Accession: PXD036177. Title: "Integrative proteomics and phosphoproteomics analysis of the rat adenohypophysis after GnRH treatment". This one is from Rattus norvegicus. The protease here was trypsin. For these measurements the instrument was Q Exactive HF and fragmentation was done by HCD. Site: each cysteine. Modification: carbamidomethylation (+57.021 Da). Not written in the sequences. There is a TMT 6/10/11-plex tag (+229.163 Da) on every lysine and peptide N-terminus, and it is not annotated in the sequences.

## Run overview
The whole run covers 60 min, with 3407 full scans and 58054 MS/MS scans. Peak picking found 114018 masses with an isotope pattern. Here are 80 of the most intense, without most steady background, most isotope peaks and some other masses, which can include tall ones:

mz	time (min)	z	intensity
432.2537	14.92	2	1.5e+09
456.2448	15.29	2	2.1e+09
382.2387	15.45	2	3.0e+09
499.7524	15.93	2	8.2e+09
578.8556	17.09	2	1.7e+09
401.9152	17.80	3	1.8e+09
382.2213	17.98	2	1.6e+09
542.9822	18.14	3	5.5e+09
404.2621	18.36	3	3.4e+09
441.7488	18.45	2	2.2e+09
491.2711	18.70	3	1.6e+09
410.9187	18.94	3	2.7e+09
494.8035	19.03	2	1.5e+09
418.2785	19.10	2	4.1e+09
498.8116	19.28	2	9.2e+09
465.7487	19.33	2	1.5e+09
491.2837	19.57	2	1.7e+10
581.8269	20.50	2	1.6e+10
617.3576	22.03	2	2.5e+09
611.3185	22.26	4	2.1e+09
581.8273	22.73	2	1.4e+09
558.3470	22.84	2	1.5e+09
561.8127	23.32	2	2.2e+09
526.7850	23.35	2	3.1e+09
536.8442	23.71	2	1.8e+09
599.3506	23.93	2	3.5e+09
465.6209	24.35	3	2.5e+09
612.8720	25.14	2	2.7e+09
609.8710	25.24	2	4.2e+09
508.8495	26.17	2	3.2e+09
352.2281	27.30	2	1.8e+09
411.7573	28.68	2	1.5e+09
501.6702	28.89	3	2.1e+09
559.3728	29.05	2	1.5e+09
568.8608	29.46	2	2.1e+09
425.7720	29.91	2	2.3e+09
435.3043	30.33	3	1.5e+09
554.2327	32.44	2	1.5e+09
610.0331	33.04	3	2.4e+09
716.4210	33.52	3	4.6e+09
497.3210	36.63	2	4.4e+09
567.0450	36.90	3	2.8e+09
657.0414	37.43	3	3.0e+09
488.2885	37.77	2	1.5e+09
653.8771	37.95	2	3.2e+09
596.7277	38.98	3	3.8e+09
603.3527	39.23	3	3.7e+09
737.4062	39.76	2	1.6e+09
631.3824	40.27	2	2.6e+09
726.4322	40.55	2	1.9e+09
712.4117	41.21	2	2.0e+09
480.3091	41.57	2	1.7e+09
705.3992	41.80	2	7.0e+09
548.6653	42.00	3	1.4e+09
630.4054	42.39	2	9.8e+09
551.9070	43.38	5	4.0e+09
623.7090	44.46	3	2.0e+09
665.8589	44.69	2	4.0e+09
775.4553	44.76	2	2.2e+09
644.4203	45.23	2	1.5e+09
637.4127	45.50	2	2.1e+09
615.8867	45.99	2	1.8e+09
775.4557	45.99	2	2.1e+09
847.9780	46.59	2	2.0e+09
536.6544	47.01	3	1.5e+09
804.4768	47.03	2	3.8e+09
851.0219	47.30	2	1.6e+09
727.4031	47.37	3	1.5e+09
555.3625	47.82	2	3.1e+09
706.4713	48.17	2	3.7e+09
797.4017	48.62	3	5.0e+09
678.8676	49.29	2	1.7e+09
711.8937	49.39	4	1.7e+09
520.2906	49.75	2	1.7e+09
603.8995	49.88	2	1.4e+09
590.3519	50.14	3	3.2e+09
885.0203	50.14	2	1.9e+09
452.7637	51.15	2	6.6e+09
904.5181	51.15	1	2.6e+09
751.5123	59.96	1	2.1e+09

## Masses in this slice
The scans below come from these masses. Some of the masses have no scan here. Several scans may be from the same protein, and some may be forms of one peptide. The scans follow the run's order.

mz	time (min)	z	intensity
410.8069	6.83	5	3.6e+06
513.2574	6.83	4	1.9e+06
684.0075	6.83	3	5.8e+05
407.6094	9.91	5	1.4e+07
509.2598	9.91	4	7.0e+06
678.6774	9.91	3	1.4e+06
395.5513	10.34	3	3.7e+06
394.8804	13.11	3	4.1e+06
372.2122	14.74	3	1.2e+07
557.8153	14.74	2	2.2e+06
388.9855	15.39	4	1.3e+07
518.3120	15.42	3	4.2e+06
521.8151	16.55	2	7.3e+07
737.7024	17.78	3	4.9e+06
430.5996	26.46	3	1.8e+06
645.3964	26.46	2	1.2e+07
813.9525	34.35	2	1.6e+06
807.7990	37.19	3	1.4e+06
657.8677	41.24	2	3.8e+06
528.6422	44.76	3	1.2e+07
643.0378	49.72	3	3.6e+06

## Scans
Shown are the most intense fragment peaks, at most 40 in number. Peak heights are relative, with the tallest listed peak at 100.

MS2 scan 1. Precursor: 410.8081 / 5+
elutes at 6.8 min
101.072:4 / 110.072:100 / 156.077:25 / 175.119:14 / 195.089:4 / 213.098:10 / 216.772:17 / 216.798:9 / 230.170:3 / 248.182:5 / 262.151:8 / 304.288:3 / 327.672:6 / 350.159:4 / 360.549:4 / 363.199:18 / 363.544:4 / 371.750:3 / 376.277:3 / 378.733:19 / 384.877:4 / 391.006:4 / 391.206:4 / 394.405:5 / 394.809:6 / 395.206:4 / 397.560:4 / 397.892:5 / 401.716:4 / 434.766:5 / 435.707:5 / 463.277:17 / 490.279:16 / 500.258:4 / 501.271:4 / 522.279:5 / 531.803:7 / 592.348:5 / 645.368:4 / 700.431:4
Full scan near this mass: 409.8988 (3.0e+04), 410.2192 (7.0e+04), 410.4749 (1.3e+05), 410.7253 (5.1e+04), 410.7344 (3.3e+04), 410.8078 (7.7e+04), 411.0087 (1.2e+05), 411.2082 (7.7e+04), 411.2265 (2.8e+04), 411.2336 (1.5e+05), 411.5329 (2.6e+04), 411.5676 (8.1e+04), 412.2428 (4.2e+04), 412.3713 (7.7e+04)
Candidates, best first:
* M[+15.9949]AVRPQDHSEGPHTSR [fairly high]
From: Receptor-type tyrosine-protein phosphatase N2 (Ptprn2, Q63475)
Labelled peaks:
  175.12 y(1)
  262.15 y(2)
  363.20 y(3)
  500.26 y(4)
  327.67 y(6)++
  435.71 y(8)++
  522.28 b(7)++
  101.07 immonium Q
  110.07 immonium H
  230.17 whole tag

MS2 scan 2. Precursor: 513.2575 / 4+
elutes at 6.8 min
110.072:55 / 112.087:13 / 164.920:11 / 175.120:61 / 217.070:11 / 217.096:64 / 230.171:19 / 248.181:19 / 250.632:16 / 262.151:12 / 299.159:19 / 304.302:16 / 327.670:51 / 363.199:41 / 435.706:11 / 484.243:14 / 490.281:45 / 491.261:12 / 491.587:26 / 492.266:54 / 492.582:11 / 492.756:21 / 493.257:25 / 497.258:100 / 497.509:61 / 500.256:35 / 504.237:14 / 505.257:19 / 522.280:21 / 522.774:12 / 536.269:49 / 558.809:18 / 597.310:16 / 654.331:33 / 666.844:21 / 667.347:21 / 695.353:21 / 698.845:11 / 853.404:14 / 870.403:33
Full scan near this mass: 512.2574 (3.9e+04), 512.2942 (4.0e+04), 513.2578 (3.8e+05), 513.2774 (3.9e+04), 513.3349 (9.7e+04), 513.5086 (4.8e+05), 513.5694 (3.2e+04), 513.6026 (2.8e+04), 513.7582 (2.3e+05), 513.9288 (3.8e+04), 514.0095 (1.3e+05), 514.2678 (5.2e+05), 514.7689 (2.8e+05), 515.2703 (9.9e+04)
Same neutral mass as scan 1, at another charge and at about the same time. Shared peaks include that scan's b(7)++, y(1), y(2), y(3), y(4), y(6)++ and y(8)++.
Candidates, best first:
* M[+15.9949]AVRPQDHSEGPHTSR [high]
From: Receptor-type tyrosine-protein phosphatase N2 (Ptprn2, Q63475)
Labelled peaks:
  175.12 y(1)
  262.15 y(2)
  363.20 y(3)
  500.26 y(4)
  250.63 y(4)++
  597.31 y(5)
  299.16 y(5)++
  654.33 y(6)
  327.67 y(6)++
  870.40 y(8)
  435.71 y(8)++
  504.24 y(9)++
  522.28 b(7)++
  698.85 b(10)++
  497.26 precursor-CH4SO++++
  110.07 immonium H
  112.09 immonium R-NH3
  230.17 whole tag
  497.51 precursor-CH4SO++++ 13C

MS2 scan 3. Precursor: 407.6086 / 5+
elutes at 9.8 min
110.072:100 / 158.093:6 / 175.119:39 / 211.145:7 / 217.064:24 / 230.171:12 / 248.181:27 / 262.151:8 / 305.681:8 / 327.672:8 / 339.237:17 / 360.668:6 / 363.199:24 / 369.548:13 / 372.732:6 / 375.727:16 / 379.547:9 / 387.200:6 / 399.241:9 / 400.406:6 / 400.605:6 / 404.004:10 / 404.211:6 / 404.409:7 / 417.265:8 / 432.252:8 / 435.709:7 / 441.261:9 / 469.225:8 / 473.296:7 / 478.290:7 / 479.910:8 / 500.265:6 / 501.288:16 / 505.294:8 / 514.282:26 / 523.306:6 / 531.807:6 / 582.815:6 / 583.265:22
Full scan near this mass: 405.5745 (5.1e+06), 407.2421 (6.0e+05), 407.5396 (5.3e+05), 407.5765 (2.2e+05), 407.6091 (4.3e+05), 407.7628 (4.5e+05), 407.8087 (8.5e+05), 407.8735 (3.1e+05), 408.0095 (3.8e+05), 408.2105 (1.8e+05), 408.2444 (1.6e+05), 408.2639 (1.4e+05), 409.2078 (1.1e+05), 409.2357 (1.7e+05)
Against scan 2, this peptide measures about 15.99 Da lighter. The peaks in common include scan 2's y(1), y(2), y(3), y(4), y(6)++ and y(8)++. Moved by the same mass, divided by the ion's charge: scan 2's b(7)++ to 514.28.
Candidates, best first:
* MAVRPQDHSEGPHTSR [high]
From: Receptor-type tyrosine-protein phosphatase N2 (Ptprn2, Q63475)
Labelled peaks:
  175.12 y(1)
  262.15 y(2)
  363.20 y(3)
  500.27 y(4)
  327.67 y(6)++
  435.71 y(8)++
  432.25 b(2)
  514.28 b(7)++
  582.82 b(8)++
  479.91 b(11)+++
  158.09 y(1)-NH3
  404.00 precursor-H2O^5
  404.21 precursor-NH3^5
  110.07 immonium H
  230.17 whole tag
  404.41 precursor-NH3^5 13C

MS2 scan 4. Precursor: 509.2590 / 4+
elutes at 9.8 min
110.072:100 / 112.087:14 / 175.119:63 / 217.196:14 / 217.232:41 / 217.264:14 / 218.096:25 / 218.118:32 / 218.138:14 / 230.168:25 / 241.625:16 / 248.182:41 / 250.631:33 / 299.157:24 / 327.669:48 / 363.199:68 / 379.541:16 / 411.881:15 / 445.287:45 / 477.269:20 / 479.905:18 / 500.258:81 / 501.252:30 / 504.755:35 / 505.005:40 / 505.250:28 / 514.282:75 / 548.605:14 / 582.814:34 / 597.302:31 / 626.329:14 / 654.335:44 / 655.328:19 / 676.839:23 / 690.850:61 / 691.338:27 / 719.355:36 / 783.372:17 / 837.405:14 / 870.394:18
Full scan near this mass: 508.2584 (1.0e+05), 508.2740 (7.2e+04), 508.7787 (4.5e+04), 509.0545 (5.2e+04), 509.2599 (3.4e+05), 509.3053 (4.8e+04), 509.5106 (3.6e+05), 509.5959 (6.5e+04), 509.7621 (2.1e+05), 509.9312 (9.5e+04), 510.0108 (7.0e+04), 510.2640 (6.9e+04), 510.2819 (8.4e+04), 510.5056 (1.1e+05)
The same neutral mass as scan 3, at another charge and at about the same time. Recurring here: scan 3's b(7)++, b(8)++, b(11)+++, y(1), y(3), y(4) and y(6)++.
Candidates, best first:
* MAVRPQDHSEGPHTSR [high]
From: Receptor-type tyrosine-protein phosphatase N2 (Ptprn2, Q63475)
Labelled peaks:
  175.12 y(1)
  363.20 y(3)
  500.26 y(4)
  250.63 y(4)++
  597.30 y(5)
  299.16 y(5)++
  654.34 y(6)
  327.67 y(6)++
  783.37 y(7)
  870.39 y(8)
  837.41 y(15)++
  514.28 b(7)++
  582.81 b(8)++
  626.33 b(9)++
  690.85 b(10)++
  719.36 b(11)++
  479.91 b(11)+++
  241.63 y(4)-H2O++
  504.76 precursor-H2O++++
  505.01 precursor-NH3++++
  110.07 immonium H
  112.09 immonium R-NH3
  230.17 whole tag

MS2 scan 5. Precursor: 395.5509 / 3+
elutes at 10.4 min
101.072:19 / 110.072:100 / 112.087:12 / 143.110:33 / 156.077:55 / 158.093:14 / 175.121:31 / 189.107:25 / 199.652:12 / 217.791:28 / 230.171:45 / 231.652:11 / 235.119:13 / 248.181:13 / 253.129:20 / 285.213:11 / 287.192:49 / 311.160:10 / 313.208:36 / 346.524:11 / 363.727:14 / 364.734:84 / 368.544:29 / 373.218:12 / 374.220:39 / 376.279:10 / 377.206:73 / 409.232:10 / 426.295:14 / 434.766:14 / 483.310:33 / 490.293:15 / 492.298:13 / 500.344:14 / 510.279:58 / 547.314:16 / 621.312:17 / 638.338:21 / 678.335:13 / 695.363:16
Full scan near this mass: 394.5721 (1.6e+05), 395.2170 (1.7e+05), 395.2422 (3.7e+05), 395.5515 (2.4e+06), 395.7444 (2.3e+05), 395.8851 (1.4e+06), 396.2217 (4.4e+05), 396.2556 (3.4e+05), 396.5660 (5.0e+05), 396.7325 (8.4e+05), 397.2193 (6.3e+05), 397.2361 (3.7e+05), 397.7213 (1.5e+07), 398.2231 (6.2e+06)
Candidates, best first:
* M[+15.9949]LGQTRPH [high]
From: Focal adhesion kinase 1 (Ptk2, O35346)
Labelled peaks:
  156.08 y(1)
  253.13 y(2)
  409.23 y(3)
  510.28 y(4)
  638.34 y(5)
  695.36 y(6)
  377.21 b(1)
  490.29 b(2)
  547.31 b(3)
  235.12 y(2)-H2O
  621.31 y(5)-NH3
  311.16 y(5)-NH3++
  678.34 y(6)-NH3
  426.30 b(2)-CH4SO
  483.31 b(3)-CH4SO
  374.22 precursor-CH4SO+++
  101.07 immonium Q
  110.07 immonium H
  112.09 immonium R-NH3
  230.17 whole tag

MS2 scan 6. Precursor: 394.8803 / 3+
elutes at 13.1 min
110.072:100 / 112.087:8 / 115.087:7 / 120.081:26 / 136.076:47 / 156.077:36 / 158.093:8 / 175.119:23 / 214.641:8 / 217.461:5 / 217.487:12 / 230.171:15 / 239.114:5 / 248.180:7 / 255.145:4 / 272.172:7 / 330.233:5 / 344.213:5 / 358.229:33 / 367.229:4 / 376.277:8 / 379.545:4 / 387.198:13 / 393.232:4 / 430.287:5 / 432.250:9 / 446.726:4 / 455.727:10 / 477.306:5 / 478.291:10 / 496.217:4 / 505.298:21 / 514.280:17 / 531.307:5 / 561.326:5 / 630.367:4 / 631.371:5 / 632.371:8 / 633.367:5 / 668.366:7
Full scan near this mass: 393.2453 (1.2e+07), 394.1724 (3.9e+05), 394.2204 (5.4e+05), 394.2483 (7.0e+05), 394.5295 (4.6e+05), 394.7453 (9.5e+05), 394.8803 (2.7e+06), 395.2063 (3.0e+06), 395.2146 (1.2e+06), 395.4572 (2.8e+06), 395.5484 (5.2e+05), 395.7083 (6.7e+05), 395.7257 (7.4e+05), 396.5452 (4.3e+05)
Candidates, best first:
* MAVRPQDH [fairly high]
From: Receptor-type tyrosine-protein phosphatase N2 (Ptprn2, Q63475)
Labelled peaks:
  156.08 y(1)
  496.22 y(4)
  432.25 b(2)
  531.31 b(3)
  344.21 b(4)++
  514.28 b(7)++
  110.07 immonium H
  112.09 immonium R-NH3
  230.17 whole tag

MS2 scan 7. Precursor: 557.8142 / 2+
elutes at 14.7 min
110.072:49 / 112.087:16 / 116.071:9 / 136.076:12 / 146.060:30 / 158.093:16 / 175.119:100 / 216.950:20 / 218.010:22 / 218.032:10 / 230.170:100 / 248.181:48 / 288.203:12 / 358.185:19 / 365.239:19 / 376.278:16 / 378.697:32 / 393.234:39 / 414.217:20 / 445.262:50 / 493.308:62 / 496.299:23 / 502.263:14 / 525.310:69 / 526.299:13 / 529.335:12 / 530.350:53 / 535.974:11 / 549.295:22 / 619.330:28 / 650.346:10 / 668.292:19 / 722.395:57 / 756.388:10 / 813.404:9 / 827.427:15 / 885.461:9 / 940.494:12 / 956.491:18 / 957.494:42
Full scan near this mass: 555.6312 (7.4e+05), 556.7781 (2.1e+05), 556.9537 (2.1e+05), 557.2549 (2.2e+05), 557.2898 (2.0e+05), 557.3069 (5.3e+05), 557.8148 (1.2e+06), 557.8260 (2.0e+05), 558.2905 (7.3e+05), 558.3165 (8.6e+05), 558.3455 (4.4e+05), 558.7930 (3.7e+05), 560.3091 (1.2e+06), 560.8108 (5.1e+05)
Candidates, best first:
* YPEHAIR [fairly high]
From: DNA replication licensing factor MCM5 (Mcm5, A0ABK0M285)
Labelled peaks:
  175.12 y(1)
  288.20 y(2)
  496.30 y(4)
  722.40 y(6)
  393.23 b(1)
  619.33 b(3)
  756.39 b(4)
  378.70 b(4)++
  827.43 b(5)
  414.22 b(5)++
  158.09 y(1)-NH3
  365.24 a(1)
  110.07 immonium H
  112.09 immonium R-NH3
  136.08 immonium Y
  230.17 whole tag

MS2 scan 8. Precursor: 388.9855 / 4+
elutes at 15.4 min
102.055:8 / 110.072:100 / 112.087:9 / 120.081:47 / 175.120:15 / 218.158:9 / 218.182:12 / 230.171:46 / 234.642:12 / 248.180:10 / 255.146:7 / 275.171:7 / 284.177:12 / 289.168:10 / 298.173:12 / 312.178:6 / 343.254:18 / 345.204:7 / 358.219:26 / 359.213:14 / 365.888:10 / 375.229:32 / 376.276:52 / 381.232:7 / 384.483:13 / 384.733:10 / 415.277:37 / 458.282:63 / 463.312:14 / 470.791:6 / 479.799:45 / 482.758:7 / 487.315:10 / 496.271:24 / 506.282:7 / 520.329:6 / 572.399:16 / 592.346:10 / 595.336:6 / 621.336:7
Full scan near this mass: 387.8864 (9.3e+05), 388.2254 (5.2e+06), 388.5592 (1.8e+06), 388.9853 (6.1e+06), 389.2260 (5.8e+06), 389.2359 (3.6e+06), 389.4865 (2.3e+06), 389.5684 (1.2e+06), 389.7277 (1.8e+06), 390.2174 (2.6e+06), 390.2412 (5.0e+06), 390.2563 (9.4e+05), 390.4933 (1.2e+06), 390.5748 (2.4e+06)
Candidates, best first:
* IDHETRPVK [high]
From: Receptor-type tyrosine-protein phosphatase N2 (Ptprn2, Q63475)
Labelled peaks:
  376.28 y(1)
  572.40 y(3)
  415.28 y(5)++
  479.80 y(6)++
  365.89 y(7)+++
  343.25 b(1)
  458.28 b(2)
  595.34 b(3)
  298.17 b(3)++
  470.79 y(6)-H2O++
  289.17 b(3)-H2O++
  482.76 b(6)-NH3++
  384.48 precursor-H2O++++
  384.73 precursor-NH3++++
  102.06 immonium E
  110.07 immonium H
  112.09 immonium R-NH3
  230.17 whole tag

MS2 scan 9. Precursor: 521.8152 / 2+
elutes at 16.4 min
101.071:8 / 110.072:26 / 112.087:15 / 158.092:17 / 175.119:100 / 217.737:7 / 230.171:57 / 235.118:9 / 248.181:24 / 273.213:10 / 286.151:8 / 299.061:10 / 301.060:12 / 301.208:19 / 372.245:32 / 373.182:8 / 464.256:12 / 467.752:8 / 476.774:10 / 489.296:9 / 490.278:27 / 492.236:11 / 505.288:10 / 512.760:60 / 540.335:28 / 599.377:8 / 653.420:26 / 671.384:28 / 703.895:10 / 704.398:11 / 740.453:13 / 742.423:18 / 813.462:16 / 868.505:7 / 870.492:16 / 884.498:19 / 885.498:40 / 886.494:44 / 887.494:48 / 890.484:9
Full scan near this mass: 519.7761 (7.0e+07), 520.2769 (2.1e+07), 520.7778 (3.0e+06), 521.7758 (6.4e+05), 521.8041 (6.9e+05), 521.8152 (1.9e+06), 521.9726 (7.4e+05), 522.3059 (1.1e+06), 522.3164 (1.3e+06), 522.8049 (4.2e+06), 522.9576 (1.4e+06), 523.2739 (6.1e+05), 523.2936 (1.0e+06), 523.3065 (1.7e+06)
Candidates, best first:
* AAPALSQR [high]
From: Receptor-type tyrosine-protein phosphatase N2 (Ptprn2, Q63475)
Labelled peaks:
  175.12 y(1)
  671.38 y(6)
  742.42 y(7)
  301.21 b(1)
  372.25 b(2)
  540.34 b(4)
  653.42 b(5)
  740.45 b(6)
  868.51 b(7)
  158.09 y(1)-NH3
  286.15 y(2)-NH3
  373.18 y(3)-NH3
  273.21 a(1)
  101.07 immonium Q
  112.09 immonium R-NH3
  230.17 whole tag

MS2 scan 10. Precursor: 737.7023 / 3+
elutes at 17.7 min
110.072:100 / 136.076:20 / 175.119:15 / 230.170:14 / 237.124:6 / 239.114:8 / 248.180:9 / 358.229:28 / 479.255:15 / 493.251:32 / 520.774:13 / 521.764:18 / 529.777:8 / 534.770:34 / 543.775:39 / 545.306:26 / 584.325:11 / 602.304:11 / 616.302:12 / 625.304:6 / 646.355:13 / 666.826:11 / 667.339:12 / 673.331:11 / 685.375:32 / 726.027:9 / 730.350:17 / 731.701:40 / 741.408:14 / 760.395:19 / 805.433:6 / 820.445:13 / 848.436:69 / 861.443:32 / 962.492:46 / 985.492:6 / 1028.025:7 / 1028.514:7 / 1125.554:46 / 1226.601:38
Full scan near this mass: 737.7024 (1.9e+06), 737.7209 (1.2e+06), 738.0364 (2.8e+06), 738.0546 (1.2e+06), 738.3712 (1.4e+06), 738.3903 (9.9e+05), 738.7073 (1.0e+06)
Candidates, best first:
* QPETYHTYTTNTPTTAR [high]
From: Host cell factor 1 (Hcfc1, D3ZN95)
Labelled peaks:
  175.12 y(1)
  545.31 y(5)
  646.36 y(6)
  760.40 y(7)
  861.44 y(8)
  962.49 y(9)
  1125.55 y(10)
  1226.60 y(11)
  358.23 b(1)
  584.33 b(3)
  685.38 b(4)
  848.44 b(5)
  985.49 b(6)
  493.25 b(6)++
  543.78 b(7)++
  625.30 b(8)++
  673.33 y(12)-H2O++
  534.77 b(7)-H2O++
  616.30 b(8)-H2O++
  666.83 b(9)-H2O++
  820.45 a(5)
  731.70 precursor-H2O+++
  239.11 internal HT
  110.07 immonium H
  136.08 immonium Y
  230.17 whole tag

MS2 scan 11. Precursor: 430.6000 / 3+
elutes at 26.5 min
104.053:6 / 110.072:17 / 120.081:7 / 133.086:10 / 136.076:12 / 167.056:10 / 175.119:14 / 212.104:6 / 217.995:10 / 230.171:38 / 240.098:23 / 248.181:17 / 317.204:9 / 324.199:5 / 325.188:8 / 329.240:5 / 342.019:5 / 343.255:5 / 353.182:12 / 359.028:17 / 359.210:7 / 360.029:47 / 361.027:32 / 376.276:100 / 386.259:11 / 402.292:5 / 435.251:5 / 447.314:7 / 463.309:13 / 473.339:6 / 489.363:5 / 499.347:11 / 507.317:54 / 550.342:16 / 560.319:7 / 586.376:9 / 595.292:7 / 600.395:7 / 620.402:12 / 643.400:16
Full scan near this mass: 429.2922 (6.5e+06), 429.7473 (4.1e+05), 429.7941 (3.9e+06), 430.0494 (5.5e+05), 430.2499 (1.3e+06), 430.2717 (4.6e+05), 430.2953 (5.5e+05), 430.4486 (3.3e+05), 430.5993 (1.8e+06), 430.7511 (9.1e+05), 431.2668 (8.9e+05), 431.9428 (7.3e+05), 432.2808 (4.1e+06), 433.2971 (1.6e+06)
Candidates, best first:
* VGLSGPSSK [high]
From: Host cell factor 1 (Hcfc1, D3ZN95)
Labelled peaks:
  376.28 y(1)
  463.31 y(2)
  550.34 y(3)
  324.20 y(4)++
  329.24 b(1)
  386.26 b(2)
  499.35 b(3)
  586.38 b(4)
  643.40 b(5)
  230.17 whole tag

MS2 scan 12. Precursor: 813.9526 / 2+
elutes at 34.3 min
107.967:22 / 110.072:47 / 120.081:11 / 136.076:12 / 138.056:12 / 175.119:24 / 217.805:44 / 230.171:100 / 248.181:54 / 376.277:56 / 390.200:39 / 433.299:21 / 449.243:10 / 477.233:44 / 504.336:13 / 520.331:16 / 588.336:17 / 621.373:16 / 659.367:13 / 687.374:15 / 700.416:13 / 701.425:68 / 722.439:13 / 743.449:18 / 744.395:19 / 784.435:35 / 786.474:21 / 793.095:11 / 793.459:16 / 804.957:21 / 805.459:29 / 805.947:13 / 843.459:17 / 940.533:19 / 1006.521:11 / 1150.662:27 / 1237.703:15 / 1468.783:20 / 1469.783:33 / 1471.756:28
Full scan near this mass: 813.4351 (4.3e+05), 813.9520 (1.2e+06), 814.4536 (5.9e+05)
Candidates, best first:
* CSPIGVYTSGK [high]
From: DNA replication licensing factor MCM5 (Mcm5, A0ABK0M285)
Labelled peaks:
  376.28 y(1)
  433.30 y(2)
  520.33 y(3)
  621.37 y(4)
  784.44 y(5)
  940.53 y(7)
  1150.66 y(9)
  1237.70 y(10)
  390.20 b(1)
  477.23 b(2)
  687.37 b(4)
  744.40 b(5)
  843.46 b(6)
  1006.52 b(7)
  449.24 a(2)
  804.96 precursor-H2O++
  136.08 immonium Y
  230.17 whole tag
  805.46 precursor-H2O++ 13C

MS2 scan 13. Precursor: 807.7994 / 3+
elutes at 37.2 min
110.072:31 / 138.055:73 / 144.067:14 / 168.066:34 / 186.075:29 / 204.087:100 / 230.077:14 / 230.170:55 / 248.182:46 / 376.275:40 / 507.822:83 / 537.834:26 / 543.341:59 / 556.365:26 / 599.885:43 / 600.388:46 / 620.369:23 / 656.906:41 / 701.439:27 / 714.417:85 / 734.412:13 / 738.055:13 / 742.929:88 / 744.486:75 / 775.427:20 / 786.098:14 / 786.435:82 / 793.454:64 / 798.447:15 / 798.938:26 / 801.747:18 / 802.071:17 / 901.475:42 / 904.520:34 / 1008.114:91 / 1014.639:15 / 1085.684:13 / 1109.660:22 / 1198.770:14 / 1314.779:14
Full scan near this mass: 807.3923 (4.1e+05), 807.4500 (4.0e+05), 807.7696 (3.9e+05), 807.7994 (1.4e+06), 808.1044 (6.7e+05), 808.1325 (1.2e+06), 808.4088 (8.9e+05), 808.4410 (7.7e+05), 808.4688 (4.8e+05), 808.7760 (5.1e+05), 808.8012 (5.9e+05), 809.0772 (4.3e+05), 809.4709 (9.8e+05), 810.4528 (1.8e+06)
Candidates, best first: unassigned

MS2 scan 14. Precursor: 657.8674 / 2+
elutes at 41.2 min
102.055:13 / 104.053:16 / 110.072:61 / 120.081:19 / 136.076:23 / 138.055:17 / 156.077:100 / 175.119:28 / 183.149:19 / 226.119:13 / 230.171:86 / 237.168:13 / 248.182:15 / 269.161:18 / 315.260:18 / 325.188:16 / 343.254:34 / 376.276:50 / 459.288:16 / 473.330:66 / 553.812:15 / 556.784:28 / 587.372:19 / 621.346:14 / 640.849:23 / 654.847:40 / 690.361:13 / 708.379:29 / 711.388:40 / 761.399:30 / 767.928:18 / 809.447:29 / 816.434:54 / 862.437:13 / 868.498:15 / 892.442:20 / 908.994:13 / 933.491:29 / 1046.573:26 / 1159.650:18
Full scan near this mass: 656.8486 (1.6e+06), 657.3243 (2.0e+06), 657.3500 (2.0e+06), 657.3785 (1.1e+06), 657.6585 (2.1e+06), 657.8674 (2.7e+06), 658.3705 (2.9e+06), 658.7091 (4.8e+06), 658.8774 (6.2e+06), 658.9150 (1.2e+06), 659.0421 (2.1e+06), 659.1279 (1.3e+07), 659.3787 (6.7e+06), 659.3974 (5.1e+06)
Candidates, best first:
* YEVSPGALLH [high]
From: Receptor-type tyrosine-protein phosphatase N2 (Ptprn2, Q63475)
Labelled peaks:
  156.08 y(1)
  269.16 y(2)
  621.35 b(3)
  708.38 b(4)
  933.49 b(7)
  1046.57 b(8)
  1159.65 b(9)
  690.36 b(4)-H2O
  226.12 internal PGA
  102.06 immonium E
  110.07 immonium H
  136.08 immonium Y
  230.17 whole tag

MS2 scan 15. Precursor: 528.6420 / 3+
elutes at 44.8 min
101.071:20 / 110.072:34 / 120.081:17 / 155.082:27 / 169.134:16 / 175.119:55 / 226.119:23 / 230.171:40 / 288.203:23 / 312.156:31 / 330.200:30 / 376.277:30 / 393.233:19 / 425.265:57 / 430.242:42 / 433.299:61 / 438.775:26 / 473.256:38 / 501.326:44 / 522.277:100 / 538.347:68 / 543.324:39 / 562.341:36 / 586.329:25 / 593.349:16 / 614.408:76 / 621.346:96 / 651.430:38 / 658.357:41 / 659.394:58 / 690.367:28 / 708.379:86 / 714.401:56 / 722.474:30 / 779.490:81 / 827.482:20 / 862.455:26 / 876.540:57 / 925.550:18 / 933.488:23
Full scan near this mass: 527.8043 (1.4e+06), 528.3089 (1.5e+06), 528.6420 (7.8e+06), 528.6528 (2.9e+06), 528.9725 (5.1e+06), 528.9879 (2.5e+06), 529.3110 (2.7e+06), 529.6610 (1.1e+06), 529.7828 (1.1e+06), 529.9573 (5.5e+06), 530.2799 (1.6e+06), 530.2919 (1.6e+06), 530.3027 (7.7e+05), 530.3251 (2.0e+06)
Against scan 14, this peptide measures about 269.18 Da heavier. The peaks in common include scan 14's b(3), b(4) and b(7). Moved by the same mass: scan 14's y(1) to 425.27 (y(3) here), y(2) to 538.35 (y(4) here).
Candidates, best first:
* YEVSPGALLHLR [high]
From: Receptor-type tyrosine-protein phosphatase N2 (Ptprn2, Q63475)
Labelled peaks:
  175.12 y(1)
  288.20 y(2)
  425.27 y(3)
  538.35 y(4)
  651.43 y(5)
  722.47 y(6)
  779.49 y(7)
  876.54 y(8)
  438.78 y(8)++
  393.23 b(1)
  522.28 b(2)
  621.35 b(3)
  708.38 b(4)
  862.46 b(6)
  933.49 b(7)
  690.37 b(4)-H2O
  593.35 a(3)
  155.08 internal PG
  226.12 internal PGA
  110.07 immonium H
  230.17 whole tag

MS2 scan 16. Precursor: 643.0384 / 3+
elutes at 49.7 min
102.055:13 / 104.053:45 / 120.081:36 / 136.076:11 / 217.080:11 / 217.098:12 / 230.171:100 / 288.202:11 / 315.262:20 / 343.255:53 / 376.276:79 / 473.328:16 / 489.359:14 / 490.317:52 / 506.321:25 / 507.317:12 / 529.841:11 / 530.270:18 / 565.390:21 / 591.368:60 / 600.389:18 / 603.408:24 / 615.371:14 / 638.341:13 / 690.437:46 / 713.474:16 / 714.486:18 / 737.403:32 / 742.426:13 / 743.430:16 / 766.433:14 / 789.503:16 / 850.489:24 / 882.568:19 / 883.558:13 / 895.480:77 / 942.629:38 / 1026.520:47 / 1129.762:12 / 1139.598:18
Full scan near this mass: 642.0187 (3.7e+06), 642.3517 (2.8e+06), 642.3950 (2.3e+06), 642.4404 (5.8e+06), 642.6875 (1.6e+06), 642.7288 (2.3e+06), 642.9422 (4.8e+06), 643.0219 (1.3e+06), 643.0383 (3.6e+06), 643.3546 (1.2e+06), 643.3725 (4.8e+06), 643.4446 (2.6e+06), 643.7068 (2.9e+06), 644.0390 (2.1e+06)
Candidates, best first:
* SGTYVLIDM[+15.9949]VLNK [high]
From: Receptor-type tyrosine-protein phosphatase N2 (Ptprn2, Q63475)
Labelled peaks:
  376.28 y(1)
  490.32 y(2)
  603.41 y(3)
  638.34 b(4)
  737.40 b(5)
  850.49 b(6)
  104.05 immonium M
  136.08 immonium Y
  230.17 whole tag

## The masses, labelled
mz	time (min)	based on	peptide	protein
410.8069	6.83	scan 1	M[+15.9949]AVRPQDHSEGPHTSR	Ptprn2
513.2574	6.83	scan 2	M[+15.9949]AVRPQDHSEGPHTSR	Ptprn2
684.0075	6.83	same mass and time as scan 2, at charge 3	M[+15.9949]AVRPQDHSEGPHTSR	Ptprn2
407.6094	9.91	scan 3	MAVRPQDHSEGPHTSR	Ptprn2
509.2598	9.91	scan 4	MAVRPQDHSEGPHTSR	Ptprn2
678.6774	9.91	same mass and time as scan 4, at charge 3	MAVRPQDHSEGPHTSR	Ptprn2
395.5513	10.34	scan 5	M[+15.9949]LGQTRPH	Ptk2
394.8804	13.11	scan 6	MAVRPQDH	Ptprn2
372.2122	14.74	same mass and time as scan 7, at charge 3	YPEHAIR	Mcm5
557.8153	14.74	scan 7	YPEHAIR	Mcm5
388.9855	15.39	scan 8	IDHETRPVK	Ptprn2
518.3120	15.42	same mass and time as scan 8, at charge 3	IDHETRPVK	Ptprn2
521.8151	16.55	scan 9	AAPALSQR	Ptprn2
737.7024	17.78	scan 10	QPETYHTYTTNTPTTAR	Hcfc1
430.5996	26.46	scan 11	VGLSGPSSK	Hcfc1
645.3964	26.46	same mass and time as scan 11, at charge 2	VGLSGPSSK	Hcfc1
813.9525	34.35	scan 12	CSPIGVYTSGK	Mcm5
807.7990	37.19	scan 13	unassigned	-
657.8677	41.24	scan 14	YEVSPGALLH	Ptprn2
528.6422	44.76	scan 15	YEVSPGALLHLR	Ptprn2
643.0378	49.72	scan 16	SGTYVLIDM[+15.9949]VLNK	Ptprn2

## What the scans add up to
- Scans 1, 2, 3, 4, 6, 8, 9, 14, 15 and 16: 7 peptides of Receptor-type tyrosine-protein phosphatase N2 (Ptprn2, Q63475). These scans cover residues 71-82, 172-180, 273-280, 663-678 and 941-953 of its 1004 residues.
- Scans 7 and 12: 2 peptides of DNA replication licensing factor MCM5 (Mcm5, A0ABK0M285). These scans cover residues 397-407 and 703-709 of its 752 residues.
- Scans 10 and 11: 2 peptides of Host cell factor 1 (Hcfc1, D3ZN95). These scans cover residues 1217-1225 and 1232-1248 of its 2034 residues.